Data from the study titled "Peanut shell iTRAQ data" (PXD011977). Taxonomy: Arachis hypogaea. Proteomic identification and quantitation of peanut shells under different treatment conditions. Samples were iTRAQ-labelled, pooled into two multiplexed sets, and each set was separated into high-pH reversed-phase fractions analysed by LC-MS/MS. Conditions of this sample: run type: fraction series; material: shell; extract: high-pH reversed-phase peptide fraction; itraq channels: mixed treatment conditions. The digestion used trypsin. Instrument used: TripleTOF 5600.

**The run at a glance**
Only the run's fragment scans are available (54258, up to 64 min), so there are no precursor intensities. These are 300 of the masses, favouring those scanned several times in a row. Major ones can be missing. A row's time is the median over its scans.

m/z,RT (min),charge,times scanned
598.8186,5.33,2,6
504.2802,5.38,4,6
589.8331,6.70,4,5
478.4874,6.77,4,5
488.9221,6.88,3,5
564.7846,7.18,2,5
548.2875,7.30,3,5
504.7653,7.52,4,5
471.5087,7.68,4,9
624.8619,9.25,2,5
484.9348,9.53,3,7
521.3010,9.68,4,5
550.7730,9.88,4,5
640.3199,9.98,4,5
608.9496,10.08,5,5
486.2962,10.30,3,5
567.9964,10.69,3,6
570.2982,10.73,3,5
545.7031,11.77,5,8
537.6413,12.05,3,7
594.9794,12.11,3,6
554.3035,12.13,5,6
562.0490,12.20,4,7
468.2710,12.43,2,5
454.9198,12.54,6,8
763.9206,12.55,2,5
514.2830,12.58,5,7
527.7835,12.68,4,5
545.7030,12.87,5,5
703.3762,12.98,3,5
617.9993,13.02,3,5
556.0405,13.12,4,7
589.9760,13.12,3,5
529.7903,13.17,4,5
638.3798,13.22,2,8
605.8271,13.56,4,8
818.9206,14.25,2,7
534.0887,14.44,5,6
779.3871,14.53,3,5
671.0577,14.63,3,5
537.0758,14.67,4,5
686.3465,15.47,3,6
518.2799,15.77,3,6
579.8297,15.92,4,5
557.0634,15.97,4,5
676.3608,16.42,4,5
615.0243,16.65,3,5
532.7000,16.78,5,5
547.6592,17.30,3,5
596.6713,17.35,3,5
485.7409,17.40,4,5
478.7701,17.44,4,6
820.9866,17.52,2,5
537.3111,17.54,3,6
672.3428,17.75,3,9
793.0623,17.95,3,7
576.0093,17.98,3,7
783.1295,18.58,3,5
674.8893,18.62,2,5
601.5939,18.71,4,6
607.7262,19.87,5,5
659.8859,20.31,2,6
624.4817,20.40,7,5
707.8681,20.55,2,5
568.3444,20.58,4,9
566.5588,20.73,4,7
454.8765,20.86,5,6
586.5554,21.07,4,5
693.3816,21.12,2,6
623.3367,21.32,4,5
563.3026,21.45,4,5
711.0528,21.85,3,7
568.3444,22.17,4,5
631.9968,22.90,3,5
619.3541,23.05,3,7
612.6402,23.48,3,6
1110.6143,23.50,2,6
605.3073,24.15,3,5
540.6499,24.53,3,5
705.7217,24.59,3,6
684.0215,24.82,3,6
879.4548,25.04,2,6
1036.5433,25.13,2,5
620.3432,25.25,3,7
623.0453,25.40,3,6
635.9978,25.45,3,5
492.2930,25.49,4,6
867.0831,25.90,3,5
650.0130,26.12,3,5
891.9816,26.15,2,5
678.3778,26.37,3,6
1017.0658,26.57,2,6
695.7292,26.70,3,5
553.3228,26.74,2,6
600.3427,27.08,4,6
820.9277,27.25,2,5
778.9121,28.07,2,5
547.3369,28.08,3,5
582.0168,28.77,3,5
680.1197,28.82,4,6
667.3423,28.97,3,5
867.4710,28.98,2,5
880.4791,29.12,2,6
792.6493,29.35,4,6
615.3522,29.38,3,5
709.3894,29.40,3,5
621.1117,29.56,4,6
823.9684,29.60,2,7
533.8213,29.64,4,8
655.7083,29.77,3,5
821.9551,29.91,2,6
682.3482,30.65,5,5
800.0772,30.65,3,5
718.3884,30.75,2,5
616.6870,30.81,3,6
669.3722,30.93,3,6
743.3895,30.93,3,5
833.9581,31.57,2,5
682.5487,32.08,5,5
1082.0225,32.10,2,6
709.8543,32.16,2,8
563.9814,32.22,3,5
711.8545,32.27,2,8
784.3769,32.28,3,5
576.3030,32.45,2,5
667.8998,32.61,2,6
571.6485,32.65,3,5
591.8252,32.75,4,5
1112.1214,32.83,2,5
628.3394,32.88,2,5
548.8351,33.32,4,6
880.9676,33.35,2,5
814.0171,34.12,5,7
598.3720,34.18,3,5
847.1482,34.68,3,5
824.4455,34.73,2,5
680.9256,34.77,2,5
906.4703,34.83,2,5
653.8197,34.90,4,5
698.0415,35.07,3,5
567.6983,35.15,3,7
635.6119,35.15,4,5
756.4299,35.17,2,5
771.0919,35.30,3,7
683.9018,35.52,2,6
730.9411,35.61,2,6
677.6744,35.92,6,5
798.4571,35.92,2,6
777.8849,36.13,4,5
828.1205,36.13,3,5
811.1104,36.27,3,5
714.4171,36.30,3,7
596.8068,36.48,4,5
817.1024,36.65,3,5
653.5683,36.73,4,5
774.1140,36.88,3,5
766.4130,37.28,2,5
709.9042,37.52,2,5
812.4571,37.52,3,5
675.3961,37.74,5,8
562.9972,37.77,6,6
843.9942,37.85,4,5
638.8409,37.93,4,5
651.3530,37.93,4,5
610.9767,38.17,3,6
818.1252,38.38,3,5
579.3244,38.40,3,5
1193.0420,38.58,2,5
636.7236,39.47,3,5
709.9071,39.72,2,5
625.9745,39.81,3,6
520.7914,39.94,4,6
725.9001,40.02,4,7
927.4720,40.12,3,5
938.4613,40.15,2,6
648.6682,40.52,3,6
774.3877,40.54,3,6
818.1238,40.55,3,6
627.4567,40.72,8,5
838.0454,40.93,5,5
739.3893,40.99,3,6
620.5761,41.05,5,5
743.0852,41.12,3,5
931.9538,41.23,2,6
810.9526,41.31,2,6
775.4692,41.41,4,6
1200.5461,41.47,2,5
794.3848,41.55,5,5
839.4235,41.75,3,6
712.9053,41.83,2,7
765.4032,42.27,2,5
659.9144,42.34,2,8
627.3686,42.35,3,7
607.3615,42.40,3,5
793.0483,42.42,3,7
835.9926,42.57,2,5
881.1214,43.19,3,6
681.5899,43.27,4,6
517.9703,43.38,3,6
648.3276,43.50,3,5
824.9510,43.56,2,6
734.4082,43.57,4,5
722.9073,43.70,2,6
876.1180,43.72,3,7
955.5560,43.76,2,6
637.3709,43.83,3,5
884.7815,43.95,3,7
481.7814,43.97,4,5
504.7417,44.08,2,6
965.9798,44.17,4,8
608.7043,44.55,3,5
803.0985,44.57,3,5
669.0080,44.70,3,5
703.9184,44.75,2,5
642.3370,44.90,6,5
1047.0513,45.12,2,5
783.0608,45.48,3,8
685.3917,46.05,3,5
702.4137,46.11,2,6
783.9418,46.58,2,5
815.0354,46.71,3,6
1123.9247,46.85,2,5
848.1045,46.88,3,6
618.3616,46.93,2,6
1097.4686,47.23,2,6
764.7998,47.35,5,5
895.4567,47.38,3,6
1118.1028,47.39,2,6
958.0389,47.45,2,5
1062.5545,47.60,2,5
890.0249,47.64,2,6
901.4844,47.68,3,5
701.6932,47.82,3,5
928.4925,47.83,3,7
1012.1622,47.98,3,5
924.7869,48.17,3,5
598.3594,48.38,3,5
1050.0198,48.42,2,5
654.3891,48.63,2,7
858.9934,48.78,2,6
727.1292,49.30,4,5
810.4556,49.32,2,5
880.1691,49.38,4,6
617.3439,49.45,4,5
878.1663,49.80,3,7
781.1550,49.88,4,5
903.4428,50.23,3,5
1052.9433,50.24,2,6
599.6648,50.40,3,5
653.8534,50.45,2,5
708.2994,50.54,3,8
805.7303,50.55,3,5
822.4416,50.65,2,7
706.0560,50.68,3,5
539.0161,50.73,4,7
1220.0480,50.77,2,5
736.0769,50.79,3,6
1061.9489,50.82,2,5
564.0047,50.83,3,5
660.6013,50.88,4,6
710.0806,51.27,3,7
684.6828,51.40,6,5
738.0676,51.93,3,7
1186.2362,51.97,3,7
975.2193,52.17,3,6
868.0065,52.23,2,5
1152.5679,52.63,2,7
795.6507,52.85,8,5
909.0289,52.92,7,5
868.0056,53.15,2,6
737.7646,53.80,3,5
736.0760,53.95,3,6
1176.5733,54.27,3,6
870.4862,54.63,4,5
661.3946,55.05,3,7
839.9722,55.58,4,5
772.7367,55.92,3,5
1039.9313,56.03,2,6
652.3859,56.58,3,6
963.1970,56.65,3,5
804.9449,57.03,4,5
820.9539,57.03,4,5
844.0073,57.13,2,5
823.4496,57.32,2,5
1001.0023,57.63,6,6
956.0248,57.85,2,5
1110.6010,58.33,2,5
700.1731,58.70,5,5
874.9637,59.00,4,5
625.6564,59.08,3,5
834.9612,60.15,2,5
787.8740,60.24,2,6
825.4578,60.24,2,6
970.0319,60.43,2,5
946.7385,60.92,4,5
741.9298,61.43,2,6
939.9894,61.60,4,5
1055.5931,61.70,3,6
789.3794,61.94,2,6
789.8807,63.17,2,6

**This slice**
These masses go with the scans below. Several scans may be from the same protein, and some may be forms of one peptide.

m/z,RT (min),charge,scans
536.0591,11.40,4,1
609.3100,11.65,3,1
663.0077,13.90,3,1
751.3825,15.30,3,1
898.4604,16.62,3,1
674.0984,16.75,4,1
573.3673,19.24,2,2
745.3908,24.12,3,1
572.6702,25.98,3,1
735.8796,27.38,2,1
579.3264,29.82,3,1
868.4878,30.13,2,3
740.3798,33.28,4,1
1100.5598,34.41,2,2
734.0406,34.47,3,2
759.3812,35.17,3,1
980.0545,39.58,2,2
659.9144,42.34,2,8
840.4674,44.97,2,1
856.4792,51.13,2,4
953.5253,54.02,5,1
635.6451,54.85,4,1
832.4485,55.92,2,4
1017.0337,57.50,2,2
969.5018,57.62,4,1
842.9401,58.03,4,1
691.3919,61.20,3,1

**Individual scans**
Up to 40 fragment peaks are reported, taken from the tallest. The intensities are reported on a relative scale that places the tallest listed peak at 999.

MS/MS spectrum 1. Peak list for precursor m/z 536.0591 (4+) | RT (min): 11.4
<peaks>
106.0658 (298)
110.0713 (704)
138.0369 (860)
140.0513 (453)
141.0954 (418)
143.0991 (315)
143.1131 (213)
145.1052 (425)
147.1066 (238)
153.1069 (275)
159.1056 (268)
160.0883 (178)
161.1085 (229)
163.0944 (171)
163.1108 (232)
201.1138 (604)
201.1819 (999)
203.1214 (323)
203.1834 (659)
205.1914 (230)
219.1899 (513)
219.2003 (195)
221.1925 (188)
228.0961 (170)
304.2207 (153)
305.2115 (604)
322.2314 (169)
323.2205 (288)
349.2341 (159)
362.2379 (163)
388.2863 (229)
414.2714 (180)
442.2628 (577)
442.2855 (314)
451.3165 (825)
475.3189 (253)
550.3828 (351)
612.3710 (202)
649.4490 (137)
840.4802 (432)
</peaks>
Proposed sequence: no confident match

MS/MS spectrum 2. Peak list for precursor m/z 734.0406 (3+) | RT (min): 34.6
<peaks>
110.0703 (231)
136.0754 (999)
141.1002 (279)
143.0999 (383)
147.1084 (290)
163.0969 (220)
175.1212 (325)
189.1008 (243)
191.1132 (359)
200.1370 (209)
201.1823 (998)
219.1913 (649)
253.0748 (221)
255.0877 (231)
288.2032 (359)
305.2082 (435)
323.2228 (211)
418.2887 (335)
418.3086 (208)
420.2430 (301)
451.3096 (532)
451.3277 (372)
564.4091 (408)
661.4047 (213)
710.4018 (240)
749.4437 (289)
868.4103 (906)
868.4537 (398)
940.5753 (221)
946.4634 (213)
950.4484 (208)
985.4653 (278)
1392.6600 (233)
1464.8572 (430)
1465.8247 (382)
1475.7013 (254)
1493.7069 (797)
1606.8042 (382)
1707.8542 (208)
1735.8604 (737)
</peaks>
Proposed sequence: [+304.2054]-STWRPEDSETLEYAIV [90%]
Identified fragments:
136.08  imm(Y)
305.21  tag ion
868.41  b12^2
985.47  b14^2
1392.66  b9
1475.70  b10-H2O
1493.71  b10
1606.80  b11
1707.85  y14
1735.86  b12

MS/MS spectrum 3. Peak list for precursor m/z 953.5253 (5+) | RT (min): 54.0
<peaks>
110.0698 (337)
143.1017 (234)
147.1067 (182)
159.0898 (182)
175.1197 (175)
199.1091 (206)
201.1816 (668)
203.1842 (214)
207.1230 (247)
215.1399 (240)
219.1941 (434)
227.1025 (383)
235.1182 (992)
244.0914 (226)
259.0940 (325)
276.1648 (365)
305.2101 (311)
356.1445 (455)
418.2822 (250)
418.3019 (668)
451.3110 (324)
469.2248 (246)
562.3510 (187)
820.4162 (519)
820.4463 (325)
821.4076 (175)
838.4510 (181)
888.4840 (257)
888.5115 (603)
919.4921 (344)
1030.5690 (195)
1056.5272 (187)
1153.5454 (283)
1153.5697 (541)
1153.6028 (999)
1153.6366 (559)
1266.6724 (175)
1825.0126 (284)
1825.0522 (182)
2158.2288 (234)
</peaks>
Proposed sequence: [+304.2054]-LGGAGLDVFEK[+304.2054]EPHVPEELFGLENVVLLPHVGSATVETR [90%]
Identified fragments:
110.07  imm(H)
175.12  y1
276.16  y2
356.14  internal-PEE
418.30  b1
820.42  y8
838.45  b18^3
888.51  b7
919.49  y9
1056.53  y10
1153.60  y11
1266.67  y12
1825.01  b12
2158.23  b15

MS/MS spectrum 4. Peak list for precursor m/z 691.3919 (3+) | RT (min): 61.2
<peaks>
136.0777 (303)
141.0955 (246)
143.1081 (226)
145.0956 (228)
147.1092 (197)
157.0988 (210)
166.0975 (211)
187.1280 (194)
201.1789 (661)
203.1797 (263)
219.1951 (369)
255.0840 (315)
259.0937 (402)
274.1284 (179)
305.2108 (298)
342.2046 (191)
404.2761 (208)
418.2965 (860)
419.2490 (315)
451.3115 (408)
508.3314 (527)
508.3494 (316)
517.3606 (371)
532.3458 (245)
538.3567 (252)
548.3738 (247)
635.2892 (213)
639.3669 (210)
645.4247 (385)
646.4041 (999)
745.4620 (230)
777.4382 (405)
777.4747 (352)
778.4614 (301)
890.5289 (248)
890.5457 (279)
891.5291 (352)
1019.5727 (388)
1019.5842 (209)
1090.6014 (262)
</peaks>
Proposed sequence: [+304.2054]-IVEMLEALETMGK[+304.2054] [99%]
Identified fragments:
305.21  tag ion
418.30  b1
451.31  y1
508.33  y2
517.36  b2
639.37  y9-H2O^2
646.40  b3
777.44  b4
890.53  b5
1019.57  b6
1090.60  b7

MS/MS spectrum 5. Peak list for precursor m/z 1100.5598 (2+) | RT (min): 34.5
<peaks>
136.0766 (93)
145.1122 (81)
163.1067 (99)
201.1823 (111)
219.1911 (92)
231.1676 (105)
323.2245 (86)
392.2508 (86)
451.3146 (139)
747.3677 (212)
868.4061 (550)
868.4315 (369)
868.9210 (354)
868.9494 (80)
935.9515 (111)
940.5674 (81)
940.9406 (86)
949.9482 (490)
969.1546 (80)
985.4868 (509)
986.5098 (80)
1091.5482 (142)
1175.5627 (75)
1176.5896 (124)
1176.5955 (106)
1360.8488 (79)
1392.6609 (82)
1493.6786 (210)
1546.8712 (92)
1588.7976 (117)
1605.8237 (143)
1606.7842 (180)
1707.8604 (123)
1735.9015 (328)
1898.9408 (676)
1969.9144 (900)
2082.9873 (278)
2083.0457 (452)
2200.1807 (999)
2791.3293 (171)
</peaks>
The same neutral mass as scan 2, in a different charge state and at about the same time. Recurring here: that scan's b9, b11 and b14^2.
Proposed sequence: [+304.2054]-STWRPEDSETLEYAIV [99%]
Identified fragments:
136.08  imm(Y)
231.17  y2
392.25  b1
747.37  b10^2
868.43  b12^2
940.94  b13-H2O^2
949.95  b13^2
985.49  b14^2
1091.55  p-H2O^2
1176.60  b7
1392.66  b9
1588.80  b11-H2O
1606.78  b11
1898.94  b13
1969.91  b14
2083.05  b15

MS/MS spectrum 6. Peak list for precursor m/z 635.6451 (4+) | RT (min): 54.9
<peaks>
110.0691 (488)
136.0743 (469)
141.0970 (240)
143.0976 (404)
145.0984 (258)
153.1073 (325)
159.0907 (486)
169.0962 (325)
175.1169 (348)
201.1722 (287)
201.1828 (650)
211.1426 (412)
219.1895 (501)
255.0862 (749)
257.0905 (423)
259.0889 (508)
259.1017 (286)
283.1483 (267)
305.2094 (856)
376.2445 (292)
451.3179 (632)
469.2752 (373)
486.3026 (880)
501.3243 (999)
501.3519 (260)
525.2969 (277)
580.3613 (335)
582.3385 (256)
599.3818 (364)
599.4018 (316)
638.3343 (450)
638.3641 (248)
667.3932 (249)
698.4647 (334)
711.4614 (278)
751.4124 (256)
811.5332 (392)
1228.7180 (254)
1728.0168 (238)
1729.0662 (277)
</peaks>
Proposed sequence: [+304.2054]-PVPLLK[+304.2054]DELDIVIPTIR [90%]
Identified fragments:
175.12  y1
305.21  tag ion
469.28  y4-NH3
486.30  y4
501.32  b2
580.36  b3-H2O
599.38  y5
698.46  y6
711.46  b4
811.53  y7
1729.07  b10

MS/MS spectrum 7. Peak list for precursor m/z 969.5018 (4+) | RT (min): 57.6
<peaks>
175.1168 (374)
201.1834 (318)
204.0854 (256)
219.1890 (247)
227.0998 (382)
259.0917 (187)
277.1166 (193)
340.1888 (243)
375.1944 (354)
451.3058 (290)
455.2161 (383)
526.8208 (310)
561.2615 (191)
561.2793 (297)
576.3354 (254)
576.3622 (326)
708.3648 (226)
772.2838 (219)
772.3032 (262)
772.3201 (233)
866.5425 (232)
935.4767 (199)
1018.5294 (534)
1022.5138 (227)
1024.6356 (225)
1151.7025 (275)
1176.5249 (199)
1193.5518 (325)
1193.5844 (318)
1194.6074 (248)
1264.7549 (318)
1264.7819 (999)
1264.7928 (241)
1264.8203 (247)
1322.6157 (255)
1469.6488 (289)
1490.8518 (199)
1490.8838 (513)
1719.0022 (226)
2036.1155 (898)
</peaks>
Proposed sequence: [+304.2054]-K[+304.2054]EWVLPEIDSDDIVSAFEGNSNLFWAER [99%]
Identified fragments:
175.12  y1
277.12  internal-FE
340.19  internal-LPE
375.19  y3
455.22  internal-PEID
526.82  b3^2
561.28  y4
576.36  b4^2
866.54  b2
935.48  y7
1018.53  b12^2
1022.51  y8
1024.64  a3
1151.70  b4
1176.52  y10-NH3
1193.58  y10
1264.78  b5
1322.62  y11
1490.88  b7
1719.00  b9
2036.12  b12

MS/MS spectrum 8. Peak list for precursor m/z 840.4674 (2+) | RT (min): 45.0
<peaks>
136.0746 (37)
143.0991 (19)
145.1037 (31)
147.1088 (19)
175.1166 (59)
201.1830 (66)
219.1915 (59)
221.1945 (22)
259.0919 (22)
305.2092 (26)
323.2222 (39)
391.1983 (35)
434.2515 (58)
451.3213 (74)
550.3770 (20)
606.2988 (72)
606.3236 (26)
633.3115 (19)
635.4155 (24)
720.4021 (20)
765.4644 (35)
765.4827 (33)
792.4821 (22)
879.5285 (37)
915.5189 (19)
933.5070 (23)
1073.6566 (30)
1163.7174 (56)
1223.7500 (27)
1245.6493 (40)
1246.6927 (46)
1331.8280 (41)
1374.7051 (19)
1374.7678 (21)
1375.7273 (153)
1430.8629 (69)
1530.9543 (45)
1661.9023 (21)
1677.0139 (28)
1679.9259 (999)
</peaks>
Proposed sequence: [+304.2054]-EGDILTLLESER with an M+1 precursor [75%]
Identified fragments:
175.12  y1
305.21  tag ion
434.25  b1
606.30  b3
633.31  y5
933.51  b6
1245.65  y11
1375.73  b10

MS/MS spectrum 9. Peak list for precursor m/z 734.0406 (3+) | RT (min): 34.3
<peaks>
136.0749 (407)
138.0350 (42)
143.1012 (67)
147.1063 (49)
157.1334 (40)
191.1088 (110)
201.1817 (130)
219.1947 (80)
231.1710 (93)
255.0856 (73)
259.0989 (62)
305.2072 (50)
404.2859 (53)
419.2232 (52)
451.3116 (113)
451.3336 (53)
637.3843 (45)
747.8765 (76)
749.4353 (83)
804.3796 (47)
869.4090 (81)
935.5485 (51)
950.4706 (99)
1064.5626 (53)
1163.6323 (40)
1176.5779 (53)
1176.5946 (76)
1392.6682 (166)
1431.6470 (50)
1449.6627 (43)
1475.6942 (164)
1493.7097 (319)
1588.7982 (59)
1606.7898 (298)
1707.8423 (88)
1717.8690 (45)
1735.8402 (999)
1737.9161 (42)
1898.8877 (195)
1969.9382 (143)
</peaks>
The same precursor as scan 2 and at about the same time. The peaks in common include that scan's b9, b10, b11, b12 and y14.
Proposed sequence: [+304.2054]-STWRPEDSETLEYAIV [99%]
Identified fragments:
136.07  imm(Y)
231.17  y2
1176.59  b7
1392.67  b9
1475.69  b10-H2O
1493.71  b10
1588.80  b11-H2O
1606.79  b11
1707.84  y14
1735.84  b12
1898.89  b13
1969.94  b14

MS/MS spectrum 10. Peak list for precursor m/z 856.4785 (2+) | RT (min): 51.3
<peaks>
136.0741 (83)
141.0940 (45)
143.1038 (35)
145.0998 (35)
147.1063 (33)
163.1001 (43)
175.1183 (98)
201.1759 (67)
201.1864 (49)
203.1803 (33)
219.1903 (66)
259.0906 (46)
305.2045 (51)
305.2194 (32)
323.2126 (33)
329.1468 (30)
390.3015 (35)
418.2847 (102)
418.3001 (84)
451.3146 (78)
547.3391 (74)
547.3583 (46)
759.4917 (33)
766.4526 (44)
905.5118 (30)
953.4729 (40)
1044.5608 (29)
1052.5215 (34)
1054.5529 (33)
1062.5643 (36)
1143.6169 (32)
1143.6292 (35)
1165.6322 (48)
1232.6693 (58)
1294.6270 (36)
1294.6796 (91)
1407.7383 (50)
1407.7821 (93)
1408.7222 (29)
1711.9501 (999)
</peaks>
Proposed sequence: [+304.2054]-LEIVSSFSVGVDR [90%]
Identified fragments:
175.12  y1
390.30  a1
418.30  b1
547.34  b2
759.49  b4
953.47  y9
1052.52  y10
1165.63  y11
1294.68  y12
1711.95  p

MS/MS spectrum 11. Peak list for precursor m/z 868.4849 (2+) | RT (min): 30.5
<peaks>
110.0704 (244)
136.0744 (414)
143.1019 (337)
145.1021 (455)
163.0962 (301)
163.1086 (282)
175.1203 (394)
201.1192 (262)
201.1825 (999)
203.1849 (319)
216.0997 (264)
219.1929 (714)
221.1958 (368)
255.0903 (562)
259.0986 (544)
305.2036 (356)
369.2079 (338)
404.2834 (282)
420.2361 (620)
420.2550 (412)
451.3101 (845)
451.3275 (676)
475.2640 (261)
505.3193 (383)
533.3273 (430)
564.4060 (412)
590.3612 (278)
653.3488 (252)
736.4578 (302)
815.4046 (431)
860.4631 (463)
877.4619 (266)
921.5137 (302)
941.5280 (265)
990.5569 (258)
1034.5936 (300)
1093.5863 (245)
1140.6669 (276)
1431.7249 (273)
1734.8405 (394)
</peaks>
Proposed sequence: [+304.2054]-DLGMTVLVSQVNR [90%]
Identified fragments:
175.12  y1
533.33  b2
921.51  b6
1034.59  b7

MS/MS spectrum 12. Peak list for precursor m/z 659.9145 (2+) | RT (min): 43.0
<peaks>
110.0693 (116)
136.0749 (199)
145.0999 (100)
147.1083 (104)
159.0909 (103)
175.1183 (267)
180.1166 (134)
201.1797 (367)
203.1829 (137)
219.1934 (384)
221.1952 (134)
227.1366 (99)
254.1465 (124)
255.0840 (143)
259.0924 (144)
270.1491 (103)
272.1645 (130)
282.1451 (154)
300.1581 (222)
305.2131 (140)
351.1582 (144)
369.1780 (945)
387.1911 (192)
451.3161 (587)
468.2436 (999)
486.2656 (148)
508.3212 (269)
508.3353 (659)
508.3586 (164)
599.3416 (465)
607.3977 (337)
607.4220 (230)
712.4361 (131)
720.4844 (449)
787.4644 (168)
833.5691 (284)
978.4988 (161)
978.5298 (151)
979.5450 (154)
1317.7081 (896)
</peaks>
Proposed sequence: [+42.0106]-GSISVLLVGK[+304.2054] [99%]
Identified fragments:
272.16  a3
282.15  b3-H2O
300.16  b3
305.21  tag ion
369.18  b4-H2O
387.19  b4
451.32  y1
468.24  b5-H2O
508.34  y2
599.34  b6
607.40  y3
712.44  b7
720.48  y4
833.57  y5

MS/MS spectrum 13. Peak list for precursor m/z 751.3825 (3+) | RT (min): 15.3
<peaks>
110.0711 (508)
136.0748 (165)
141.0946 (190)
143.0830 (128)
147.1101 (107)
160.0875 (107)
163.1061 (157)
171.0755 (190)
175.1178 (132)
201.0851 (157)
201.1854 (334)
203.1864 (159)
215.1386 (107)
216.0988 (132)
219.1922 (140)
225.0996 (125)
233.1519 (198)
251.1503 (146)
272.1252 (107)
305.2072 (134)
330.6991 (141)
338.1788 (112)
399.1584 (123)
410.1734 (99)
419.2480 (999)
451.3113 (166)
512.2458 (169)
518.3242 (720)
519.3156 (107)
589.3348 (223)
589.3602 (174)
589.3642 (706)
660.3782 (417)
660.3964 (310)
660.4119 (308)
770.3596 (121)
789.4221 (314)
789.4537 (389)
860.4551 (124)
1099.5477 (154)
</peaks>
Proposed sequence: [+304.2054]-NVAAEASTSTSSSHLSANTL [90%]
Identified fragments:
110.07  imm(H)
215.14  y2-H2O
233.15  y2
272.13  internal-AAE
419.25  b1
518.32  b2
589.36  b3
660.40  b4
789.45  b5
1099.55  y11-H2O

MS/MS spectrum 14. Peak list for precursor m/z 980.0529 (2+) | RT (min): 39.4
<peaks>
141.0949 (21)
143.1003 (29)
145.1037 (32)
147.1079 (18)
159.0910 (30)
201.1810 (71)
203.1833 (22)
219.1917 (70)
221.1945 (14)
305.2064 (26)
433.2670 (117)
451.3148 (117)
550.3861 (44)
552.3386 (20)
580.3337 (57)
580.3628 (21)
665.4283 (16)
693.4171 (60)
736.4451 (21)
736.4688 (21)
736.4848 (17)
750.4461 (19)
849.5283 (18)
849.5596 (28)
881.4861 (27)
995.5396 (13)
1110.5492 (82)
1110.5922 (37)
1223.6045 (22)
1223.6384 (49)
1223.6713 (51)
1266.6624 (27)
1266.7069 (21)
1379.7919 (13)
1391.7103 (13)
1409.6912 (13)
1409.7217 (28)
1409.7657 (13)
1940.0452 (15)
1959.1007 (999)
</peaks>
Proposed sequence: [+304.2054]-QFLGMNDLWVK[+304.2054] [99%]
Identified fragments:
159.09  imm(W)
433.27  b1
451.31  y1
550.39  y2
552.34  a2
580.33  b2
665.43  a3
693.42  b3
736.47  y3
750.45  b4
849.56  y4
881.49  b5
995.54  b6
1110.55  b7
1223.64  b8
1266.66  y8
1379.79  y9
1391.71  b9-H2O
1409.72  b9
1959.10  p

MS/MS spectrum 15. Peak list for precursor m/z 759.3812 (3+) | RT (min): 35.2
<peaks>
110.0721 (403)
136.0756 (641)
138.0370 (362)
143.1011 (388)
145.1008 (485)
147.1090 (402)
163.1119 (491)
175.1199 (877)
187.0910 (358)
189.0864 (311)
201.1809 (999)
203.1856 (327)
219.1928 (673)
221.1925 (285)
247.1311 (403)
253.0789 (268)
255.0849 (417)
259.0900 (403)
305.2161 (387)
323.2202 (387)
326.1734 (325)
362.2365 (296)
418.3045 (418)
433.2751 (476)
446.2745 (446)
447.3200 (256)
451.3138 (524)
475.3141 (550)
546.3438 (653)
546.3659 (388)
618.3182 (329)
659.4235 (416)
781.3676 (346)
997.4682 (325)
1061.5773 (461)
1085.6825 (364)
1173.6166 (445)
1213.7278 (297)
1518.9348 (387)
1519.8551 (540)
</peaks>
Proposed sequence: [+304.2054]-GIALADSEFAESYGDSAIR [90%]
Identified fragments:
136.08  imm(Y)
175.12  y1
305.22  tag ion
362.24  b1
446.27  y4
447.32  a2
475.31  b2
546.37  b3
618.32  y6
997.47  y9
1061.58  b8

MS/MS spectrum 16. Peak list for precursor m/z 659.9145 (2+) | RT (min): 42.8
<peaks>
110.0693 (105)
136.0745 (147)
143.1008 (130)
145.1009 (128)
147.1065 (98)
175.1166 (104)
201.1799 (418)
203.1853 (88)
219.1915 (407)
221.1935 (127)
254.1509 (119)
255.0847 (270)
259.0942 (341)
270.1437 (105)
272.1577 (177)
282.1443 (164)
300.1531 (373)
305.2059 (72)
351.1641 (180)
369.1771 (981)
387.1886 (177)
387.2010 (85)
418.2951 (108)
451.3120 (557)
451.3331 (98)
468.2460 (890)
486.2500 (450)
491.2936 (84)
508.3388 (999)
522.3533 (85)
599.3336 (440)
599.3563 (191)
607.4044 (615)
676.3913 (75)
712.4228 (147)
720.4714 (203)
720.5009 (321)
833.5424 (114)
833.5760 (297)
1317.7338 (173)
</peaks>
The same precursor as scan 12 and at about the same time. Shared peaks include that scan's b4, b6, b7, y1, y2, y3, y4 and y5.
Proposed sequence: [+42.0106]-GSISVLLVGK[+304.2054] [99%]
Identified fragments:
272.16  a3
282.14  b3-H2O
300.15  b3
369.18  b4-H2O
387.19  b4
451.31  y1
468.25  b5-H2O
486.25  b5
508.34  y2
599.33  b6
607.40  y3
712.42  b7
720.50  y4
833.58  y5

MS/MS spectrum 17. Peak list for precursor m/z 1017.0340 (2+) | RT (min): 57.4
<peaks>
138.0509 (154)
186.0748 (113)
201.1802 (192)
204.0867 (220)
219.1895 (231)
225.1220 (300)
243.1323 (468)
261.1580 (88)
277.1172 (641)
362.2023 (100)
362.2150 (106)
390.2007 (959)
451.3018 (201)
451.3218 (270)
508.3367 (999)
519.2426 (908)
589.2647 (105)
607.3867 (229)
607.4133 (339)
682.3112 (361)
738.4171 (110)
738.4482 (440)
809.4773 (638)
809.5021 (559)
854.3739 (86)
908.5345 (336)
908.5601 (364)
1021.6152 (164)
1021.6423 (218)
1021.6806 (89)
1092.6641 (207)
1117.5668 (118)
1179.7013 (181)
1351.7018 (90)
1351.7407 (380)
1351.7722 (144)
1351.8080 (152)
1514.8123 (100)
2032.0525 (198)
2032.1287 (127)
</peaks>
Proposed sequence: unknown

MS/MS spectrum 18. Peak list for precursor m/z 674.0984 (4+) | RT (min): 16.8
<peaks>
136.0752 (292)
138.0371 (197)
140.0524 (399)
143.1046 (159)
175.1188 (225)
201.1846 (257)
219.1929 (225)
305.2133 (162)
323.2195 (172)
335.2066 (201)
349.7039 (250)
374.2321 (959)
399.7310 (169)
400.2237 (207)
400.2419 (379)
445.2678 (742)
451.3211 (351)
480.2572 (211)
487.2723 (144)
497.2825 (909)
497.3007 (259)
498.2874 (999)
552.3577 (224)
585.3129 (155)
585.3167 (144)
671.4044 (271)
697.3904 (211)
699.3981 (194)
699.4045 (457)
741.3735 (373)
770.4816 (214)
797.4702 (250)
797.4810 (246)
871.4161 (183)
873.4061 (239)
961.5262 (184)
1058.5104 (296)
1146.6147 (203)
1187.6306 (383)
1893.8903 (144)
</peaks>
Proposed sequence: [+304.2054]-RGTEAPGVDAN[+0.9840]GNSFDFTTK[+304.2054] [45%]; alternatively [+304.2054]-RGTEAPGVDANGNSFDFTTK[+304.2054] with an M+1 precursor [20%]; alternatively [+304.2054]-RGTEAPGVDANGN[+0.9840]SFDFTTK[+304.2054] [10%]
Identified fragments (first sequence):
305.21  tag ion
451.32  y1
487.27  b7^2
585.31  b9-H2O^2
1187.63  b9
1893.89  b16

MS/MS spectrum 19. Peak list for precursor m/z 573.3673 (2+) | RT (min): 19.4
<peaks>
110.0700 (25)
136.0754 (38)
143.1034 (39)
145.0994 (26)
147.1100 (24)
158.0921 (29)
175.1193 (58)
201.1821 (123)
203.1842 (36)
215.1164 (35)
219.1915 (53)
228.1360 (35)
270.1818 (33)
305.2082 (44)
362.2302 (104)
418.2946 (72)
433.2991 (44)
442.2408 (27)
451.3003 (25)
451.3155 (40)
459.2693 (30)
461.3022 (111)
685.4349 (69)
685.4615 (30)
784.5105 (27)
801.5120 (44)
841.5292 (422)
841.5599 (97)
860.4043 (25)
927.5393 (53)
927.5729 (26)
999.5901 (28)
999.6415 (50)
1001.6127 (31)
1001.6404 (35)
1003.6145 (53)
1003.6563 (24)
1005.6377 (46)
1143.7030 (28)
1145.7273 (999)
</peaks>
Proposed sequence: [+304.2054]-GVLINIGR [99%]
Identified fragments:
158.09  y1-NH3
175.12  y1
215.12  y2-NH3
362.23  b1
433.30  a2
442.24  y4-NH3
459.27  y4
461.30  b2
685.43  y6
784.51  y7
801.51  b5
1145.73  p

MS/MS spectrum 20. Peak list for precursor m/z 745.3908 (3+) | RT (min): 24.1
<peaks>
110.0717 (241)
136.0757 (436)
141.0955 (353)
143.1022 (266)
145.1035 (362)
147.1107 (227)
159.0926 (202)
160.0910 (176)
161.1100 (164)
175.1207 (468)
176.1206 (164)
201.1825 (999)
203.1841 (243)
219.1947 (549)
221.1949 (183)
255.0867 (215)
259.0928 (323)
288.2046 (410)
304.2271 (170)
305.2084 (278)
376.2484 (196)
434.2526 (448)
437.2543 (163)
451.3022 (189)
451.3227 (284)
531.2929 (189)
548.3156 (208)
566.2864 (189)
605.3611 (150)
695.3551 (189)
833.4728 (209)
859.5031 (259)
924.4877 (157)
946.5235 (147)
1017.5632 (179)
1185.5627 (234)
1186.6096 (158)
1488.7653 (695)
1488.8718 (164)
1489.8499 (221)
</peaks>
Proposed sequence: [+304.2054]-SFSSSSGSVSASPTLPLYR [90%]
Identified fragments:
136.08  imm(Y)
175.12  y1
305.21  tag ion
531.29  y4-NH3
548.32  y4
695.36  b4-H2O
859.50  y7
946.52  y8
1017.56  y9

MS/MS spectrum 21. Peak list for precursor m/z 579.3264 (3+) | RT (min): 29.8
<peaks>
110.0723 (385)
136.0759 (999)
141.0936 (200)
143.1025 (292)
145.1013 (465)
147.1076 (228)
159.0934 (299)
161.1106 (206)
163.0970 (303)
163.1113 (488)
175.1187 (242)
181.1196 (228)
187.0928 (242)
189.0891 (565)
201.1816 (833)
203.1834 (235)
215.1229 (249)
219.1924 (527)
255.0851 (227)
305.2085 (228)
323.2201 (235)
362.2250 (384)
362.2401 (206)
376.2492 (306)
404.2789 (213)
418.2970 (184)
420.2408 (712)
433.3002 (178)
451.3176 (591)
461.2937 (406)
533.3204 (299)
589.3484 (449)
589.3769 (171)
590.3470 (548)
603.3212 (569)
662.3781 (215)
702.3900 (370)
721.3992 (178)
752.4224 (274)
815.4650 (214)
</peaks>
Proposed sequence: [+304.2054]-DLGMTVLVSQVNR [99%]
Identified fragments:
175.12  y1
420.24  b1
533.32  b2
590.35  b3
603.32  y5
702.39  y6
815.47  y7

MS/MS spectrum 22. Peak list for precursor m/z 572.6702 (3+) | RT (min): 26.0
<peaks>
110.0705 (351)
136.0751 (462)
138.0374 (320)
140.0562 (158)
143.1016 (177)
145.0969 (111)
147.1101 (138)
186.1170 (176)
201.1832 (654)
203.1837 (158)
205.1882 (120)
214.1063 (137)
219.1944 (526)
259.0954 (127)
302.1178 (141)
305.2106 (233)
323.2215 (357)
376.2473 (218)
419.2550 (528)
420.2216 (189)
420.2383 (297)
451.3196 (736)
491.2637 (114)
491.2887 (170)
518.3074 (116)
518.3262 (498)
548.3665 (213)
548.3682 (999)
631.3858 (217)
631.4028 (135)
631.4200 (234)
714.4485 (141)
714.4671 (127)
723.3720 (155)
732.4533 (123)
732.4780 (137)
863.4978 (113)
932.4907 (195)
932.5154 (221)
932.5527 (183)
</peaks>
Proposed sequence: [+304.2054]-NVITMSFAPK[+304.2054] [50%]; alternatively [+304.2054]-NVLTMSFAPK[+304.2054] [50%]
Leucine and isoleucine cannot be told apart here.
Identified fragments (first sequence):
305.21  tag ion
419.26  b1
451.32  y1
518.33  b2
548.37  y2
631.40  b3
714.45  b4-H2O
732.45  b4
863.50  b5
932.52  b6-H2O

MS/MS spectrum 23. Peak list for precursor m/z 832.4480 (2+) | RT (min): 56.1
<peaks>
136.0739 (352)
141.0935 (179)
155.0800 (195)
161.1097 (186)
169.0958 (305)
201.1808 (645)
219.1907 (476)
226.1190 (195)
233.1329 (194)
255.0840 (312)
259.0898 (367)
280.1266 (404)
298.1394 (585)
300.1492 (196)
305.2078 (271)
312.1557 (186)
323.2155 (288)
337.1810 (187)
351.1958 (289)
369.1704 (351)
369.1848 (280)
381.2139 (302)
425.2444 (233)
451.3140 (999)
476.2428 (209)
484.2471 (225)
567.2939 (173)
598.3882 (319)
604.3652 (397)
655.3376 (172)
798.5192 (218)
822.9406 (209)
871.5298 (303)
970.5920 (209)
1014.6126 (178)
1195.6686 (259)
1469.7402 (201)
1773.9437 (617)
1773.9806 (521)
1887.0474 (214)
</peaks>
Proposed sequence: not identified

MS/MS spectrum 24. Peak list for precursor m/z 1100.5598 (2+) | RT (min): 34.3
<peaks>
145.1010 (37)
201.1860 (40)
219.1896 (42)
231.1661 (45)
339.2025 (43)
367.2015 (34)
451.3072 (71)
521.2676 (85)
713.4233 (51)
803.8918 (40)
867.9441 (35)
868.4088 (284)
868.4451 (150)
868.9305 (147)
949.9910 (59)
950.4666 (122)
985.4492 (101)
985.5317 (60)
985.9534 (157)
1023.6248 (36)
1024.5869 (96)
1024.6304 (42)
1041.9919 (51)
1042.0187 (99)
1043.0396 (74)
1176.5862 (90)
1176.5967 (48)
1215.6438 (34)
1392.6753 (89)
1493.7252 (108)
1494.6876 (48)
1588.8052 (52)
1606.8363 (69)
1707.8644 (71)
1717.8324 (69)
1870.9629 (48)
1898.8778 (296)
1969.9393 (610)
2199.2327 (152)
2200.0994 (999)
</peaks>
Same precursor as scan 5 and at about the same time. The peaks in common include that scan's b7, b9, b14 and y2.
Proposed sequence: [+304.2054]-STWRPEDSETLEYAIV [99%]
Identified fragments:
231.17  y2
803.89  b11^2
868.41  b12^2
1042.02  b15^2
1176.60  b7
1392.68  b9
1493.73  b10
1588.81  b11-H2O
1717.83  b12-H2O
1898.88  b13
1969.94  b14
2200.10  p

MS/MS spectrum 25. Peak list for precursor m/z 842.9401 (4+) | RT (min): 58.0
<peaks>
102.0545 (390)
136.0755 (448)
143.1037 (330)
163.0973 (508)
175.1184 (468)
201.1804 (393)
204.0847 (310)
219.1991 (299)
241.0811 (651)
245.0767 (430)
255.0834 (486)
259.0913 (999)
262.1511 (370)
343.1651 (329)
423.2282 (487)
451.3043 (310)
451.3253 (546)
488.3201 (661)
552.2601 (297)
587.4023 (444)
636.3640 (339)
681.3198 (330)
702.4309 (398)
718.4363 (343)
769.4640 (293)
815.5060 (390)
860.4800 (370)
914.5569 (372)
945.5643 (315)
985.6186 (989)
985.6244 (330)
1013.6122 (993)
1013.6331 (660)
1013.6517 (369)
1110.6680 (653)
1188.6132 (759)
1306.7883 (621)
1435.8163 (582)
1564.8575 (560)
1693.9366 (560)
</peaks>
Proposed sequence: [+304.2054]-GRPLWVPPVEEEEEEVDEELDVLISR with an M+1 precursor [90%]
Identified fragments:
102.05  imm(E)
175.12  y1
262.15  y2
488.32  y4
587.40  a3
815.51  y7
914.56  b5
985.62  a6
1013.61  b6
1110.67  b7
1188.61  y10
1306.79  b9
1435.82  b10
1564.86  b11
1693.94  b12

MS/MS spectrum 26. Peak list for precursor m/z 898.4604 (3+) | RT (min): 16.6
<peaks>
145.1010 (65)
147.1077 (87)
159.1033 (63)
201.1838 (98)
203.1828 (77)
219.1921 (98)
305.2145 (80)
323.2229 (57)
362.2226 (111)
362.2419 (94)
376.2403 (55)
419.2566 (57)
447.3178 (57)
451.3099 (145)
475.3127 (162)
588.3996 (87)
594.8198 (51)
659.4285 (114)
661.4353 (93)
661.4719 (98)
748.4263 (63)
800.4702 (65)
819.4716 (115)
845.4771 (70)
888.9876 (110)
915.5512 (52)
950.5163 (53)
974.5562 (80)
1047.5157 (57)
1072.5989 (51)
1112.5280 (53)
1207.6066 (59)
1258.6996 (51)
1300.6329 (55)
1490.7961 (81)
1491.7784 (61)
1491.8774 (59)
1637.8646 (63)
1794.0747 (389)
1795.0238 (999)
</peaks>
Proposed sequence: [+304.2054]-RGTEAPGVDAN[+0.9840]GNSFDFTTK[+304.2054] [55%]; alternatively [+304.2054]-RGTEAPGVDANGNSFDFTTK[+304.2054] with an M+1 precursor [15%]; alternatively [+304.2054]-RGTEAPGVDANGN[+0.9840]SFDFTTK[+304.2054] [10%]
The extra dalton could be deamidation or an isotope peak.
Identified fragments (first sequence):
451.31  y1
748.43  b4
800.47  y4
819.47  b5
1072.60  b8

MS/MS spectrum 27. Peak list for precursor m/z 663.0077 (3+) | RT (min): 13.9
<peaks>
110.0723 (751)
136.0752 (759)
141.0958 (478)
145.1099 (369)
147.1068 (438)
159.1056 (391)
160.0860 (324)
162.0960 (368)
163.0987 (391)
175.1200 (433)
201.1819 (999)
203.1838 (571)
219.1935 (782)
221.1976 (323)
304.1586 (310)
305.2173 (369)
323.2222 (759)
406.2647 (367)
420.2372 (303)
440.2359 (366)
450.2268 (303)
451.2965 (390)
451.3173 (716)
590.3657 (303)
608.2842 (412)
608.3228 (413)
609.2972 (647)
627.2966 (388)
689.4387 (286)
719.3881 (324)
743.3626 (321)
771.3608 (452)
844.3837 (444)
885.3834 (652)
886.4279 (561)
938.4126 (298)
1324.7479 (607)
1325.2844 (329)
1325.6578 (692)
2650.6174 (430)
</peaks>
Proposed sequence: [+304.2054]-TLALC[+57.0215]EGPTIHGEER [25%]; alternatively [+304.2054]-ETIDFSARC[+57.0215]QGVGSR [5%]
Different peptides fit this precursor.
Identified fragments (first sequence):
110.07  imm(H)
175.12  y1
304.16  y2
406.26  b1
627.30  y5

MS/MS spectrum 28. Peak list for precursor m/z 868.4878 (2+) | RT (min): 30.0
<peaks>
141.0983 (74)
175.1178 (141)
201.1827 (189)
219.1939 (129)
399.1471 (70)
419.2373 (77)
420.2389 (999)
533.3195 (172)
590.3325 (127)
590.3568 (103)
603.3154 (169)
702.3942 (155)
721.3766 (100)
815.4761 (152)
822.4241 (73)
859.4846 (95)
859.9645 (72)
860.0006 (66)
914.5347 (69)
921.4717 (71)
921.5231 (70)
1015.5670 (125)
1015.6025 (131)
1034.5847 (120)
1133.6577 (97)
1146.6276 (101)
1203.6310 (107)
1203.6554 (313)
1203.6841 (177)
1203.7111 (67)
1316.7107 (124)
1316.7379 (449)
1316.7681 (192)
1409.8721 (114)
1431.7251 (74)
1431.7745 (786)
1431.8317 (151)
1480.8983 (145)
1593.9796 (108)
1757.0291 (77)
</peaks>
The same neutral mass as scan 21, in a different charge state and at about the same time. Shared peaks include scan 21's b1, b2, b3, y1, y5, y6 and y7.
Proposed sequence: [+304.2054]-DLGMTVLVSQVNR [99%]
Identified fragments:
175.12  y1
420.24  b1
533.32  b2
590.36  b3
603.32  y5
702.39  y6
721.38  b4
815.48  y7
822.42  b5
859.48  p-H2O^2
859.96  p-NH3^2
914.53  y8
1015.60  y9
1034.58  b7
1133.66  b8
1146.63  y10
1203.66  y11
1316.74  y12

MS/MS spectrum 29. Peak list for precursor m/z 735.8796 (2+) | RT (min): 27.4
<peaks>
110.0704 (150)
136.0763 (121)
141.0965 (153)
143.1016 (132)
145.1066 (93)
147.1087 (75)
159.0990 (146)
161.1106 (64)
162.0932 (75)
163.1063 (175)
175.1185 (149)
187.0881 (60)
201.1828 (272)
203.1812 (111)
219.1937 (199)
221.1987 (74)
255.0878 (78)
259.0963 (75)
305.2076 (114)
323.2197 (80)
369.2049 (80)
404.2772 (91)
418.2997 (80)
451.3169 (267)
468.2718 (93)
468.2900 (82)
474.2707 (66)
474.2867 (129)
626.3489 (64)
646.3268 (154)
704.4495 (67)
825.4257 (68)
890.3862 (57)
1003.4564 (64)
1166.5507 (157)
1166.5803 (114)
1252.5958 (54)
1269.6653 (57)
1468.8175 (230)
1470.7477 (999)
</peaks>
Proposed sequence: [+304.2054]-YIEDGDLWR [75%]
Identified fragments:
136.08  imm(Y)
175.12  y1
468.27  b1
474.29  y3
646.33  y5
825.43  b4
890.39  y7
1470.75  p

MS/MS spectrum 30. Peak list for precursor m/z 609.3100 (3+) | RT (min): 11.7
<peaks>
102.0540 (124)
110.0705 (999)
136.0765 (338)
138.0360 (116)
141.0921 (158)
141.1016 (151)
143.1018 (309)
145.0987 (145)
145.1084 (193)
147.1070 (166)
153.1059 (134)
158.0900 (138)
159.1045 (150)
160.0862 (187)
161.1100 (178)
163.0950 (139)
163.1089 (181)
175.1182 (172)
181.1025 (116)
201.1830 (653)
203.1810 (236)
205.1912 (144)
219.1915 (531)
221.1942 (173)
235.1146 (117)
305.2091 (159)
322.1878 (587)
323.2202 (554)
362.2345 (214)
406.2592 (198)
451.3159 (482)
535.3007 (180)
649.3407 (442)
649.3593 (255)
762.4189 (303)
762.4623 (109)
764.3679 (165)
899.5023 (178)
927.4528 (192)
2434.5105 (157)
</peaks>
Proposed sequence: [+304.2054]-TENLHYQAQDFR [99%]
Identified fragments:
102.05  imm(E)
110.07  imm(H)
136.08  imm(Y)
158.09  y1-NH3
175.12  y1
305.21  tag ion
322.19  y2
406.26  b1
535.30  b2
649.34  b3
762.42  b4
764.37  y6
899.50  b5

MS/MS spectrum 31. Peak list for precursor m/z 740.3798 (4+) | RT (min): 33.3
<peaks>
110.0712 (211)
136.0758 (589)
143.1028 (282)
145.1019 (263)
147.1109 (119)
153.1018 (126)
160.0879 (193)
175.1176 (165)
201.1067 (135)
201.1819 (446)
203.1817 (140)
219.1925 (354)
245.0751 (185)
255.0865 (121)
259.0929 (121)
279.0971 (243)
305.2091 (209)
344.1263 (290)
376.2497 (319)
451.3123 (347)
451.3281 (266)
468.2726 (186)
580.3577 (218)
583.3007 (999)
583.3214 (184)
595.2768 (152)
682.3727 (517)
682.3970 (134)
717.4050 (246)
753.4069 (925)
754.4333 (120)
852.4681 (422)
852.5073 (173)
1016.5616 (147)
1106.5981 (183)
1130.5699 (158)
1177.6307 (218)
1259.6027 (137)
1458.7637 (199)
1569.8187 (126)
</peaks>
Proposed sequence: [+304.2054]-YDVAVYDEIQPMDVGELHEK[+304.2054] [99%]
Identified fragments:
110.07  imm(H)
136.08  imm(Y)
245.08  internal-DE
279.10  internal-YD
305.21  tag ion
344.13  internal-PMD
451.31  y1
468.27  b1
580.36  y2
583.30  b2
682.37  b3
717.41  y3
753.41  b4
852.47  b5
1016.56  y6
1130.57  b7
1259.60  b8
1458.76  y10

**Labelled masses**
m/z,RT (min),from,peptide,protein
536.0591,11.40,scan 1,not assigned,-
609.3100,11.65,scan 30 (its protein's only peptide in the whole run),[+304.2054]-TENLHYQAQDFR,Vesicle-associated membrane protein (A0A445ECH1) (rests on one peptide)
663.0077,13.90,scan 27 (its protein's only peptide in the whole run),[+304.2054]-TLALC[+57.0215]EGPTIHGEER (only a guess),"BURP domain-containing protein (A0A444Y544), if the peptide is right (rests on one peptide)"
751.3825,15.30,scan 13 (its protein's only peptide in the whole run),[+304.2054]-NVAAEASTSTSSSHLSANTL,CUE domain-containing protein (A0A444XYA2) (rests on one peptide)
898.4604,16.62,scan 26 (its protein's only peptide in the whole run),[+304.2054]-RGTEAPGVDAN[+0.9840]GNSFDFTTK[+304.2054] (uncertain),"Serine/threonine-protein phosphatase 2A 55 kDa regulatory subunit B (A0A444Y923), if the peptide is right (rests on one peptide)"
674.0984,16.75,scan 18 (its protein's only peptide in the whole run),[+304.2054]-RGTEAPGVDAN[+0.9840]GNSFDFTTK[+304.2054] (only a guess),"Serine/threonine-protein phosphatase 2A 55 kDa regulatory subunit B (A0A444Y923), if the peptide is right (rests on one peptide)"
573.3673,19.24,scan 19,[+304.2054]-GVLINIGR,glyoxylate reductase (NADP(+)) (A0A444XCB6)
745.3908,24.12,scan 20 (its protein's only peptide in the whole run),[+304.2054]-SFSSSSGSVSASPTLPLYR,DNA primase large subunit (A0A444ZS24) (rests on one peptide)
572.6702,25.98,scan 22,[+304.2054]-NVITMSFAPK[+304.2054] (I or L uncertain),a variant or close relative of Methyltransferase (A0A445B4Z9)
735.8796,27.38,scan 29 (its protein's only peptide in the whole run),[+304.2054]-YIEDGDLWR (uncertain),"DHHA1 domain-containing protein (A0A445D101), if the peptide is right (rests on one peptide)"
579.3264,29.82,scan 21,[+304.2054]-DLGMTVLVSQVNR,threonine synthase (A0A444Y8N8)
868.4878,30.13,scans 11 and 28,[+304.2054]-DLGMTVLVSQVNR,threonine synthase (A0A444Y8N8)
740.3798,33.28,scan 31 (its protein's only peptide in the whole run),[+304.2054]-YDVAVYDEIQPMDVGELHEK[+304.2054],SAP domain-containing protein (A0A444ZXE2) (rests on one peptide)
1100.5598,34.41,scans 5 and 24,[+304.2054]-STWRPEDSETLEYAIV,Methyltransferase (A0A445B4Z9)
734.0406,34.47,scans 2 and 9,[+304.2054]-STWRPEDSETLEYAIV,Methyltransferase (A0A445B4Z9)
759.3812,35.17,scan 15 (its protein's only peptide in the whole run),[+304.2054]-GIALADSEFAESYGDSAIR,RING-type E3 ubiquitin transferase (A0A445B2B6) (rests on one peptide)
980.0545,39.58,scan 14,[+304.2054]-QFLGMNDLWVK[+304.2054],threonine synthase (A0A444Y8N8)
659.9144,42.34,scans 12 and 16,[+42.0106]-GSISVLLVGK[+304.2054],glyoxylate reductase (NADP(+)) (A0A444XCB6)
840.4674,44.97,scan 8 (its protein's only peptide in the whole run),[+304.2054]-EGDILTLLESER with an M+1 precursor (uncertain),"40S ribosomal protein S28 (A0A445E5C3), if the peptide is right (rests on one peptide)"
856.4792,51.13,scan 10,[+304.2054]-LEIVSSFSVGVDR,glyoxylate reductase (NADP(+)) (A0A444XCB6)
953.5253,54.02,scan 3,[+304.2054]-LGGAGLDVFEK[+304.2054]EPHVPEELFGLENVVLLPHVGSATVETR,glyoxylate reductase (NADP(+)) (A0A444XCB6)
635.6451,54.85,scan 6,[+304.2054]-PVPLLK[+304.2054]DELDIVIPTIR,UDP-arabinopyranose mutase (A0A445D5H5)
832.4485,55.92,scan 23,not assigned,-
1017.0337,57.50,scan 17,not assigned,-
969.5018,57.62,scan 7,[+304.2054]-K[+304.2054]EWVLPEIDSDDIVSAFEGNSNLFWAER,threonine synthase (A0A444Y8N8)
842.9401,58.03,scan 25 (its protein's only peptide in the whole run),[+304.2054]-GRPLWVPPVEEEEEEVDEELDVLISR with an M+1 precursor,SAP domain-containing protein (A0A445BJF0) (rests on one peptide)
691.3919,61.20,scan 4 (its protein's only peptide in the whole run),[+304.2054]-IVEMLEALETMGK[+304.2054],SAP domain-containing protein (A0A445BJF0) (rests on one peptide)

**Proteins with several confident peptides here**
- Scans 2, 5, 9, 22 and 24: 2 peptides of Methyltransferase (Ahy_A10g048378, A0A445B4Z9) or of its close relatives.
- Scans 3, 10, 12, 16 and 19: 4 peptides of glyoxylate reductase (NADP(+)) (Ahy_B09g094879, A0A444XCB6). These scans cover residues 2-11, 68-80, 225-232 and 250-288 of its 313 residues.
- Scans 4 and 25: 2 peptides of SAP domain-containing protein (Ahy_A09g044016, A0A445BJF0). These scans cover residues 381-393 and 576-601 of its 909 residues.
- Scans 7, 11, 14, 21 and 28: 3 peptides of threonine synthase (Ahy_B08g094345, A0A444Y8N8). These scans cover residues 143-170, 174-184 and 196-208 of its 518 residues.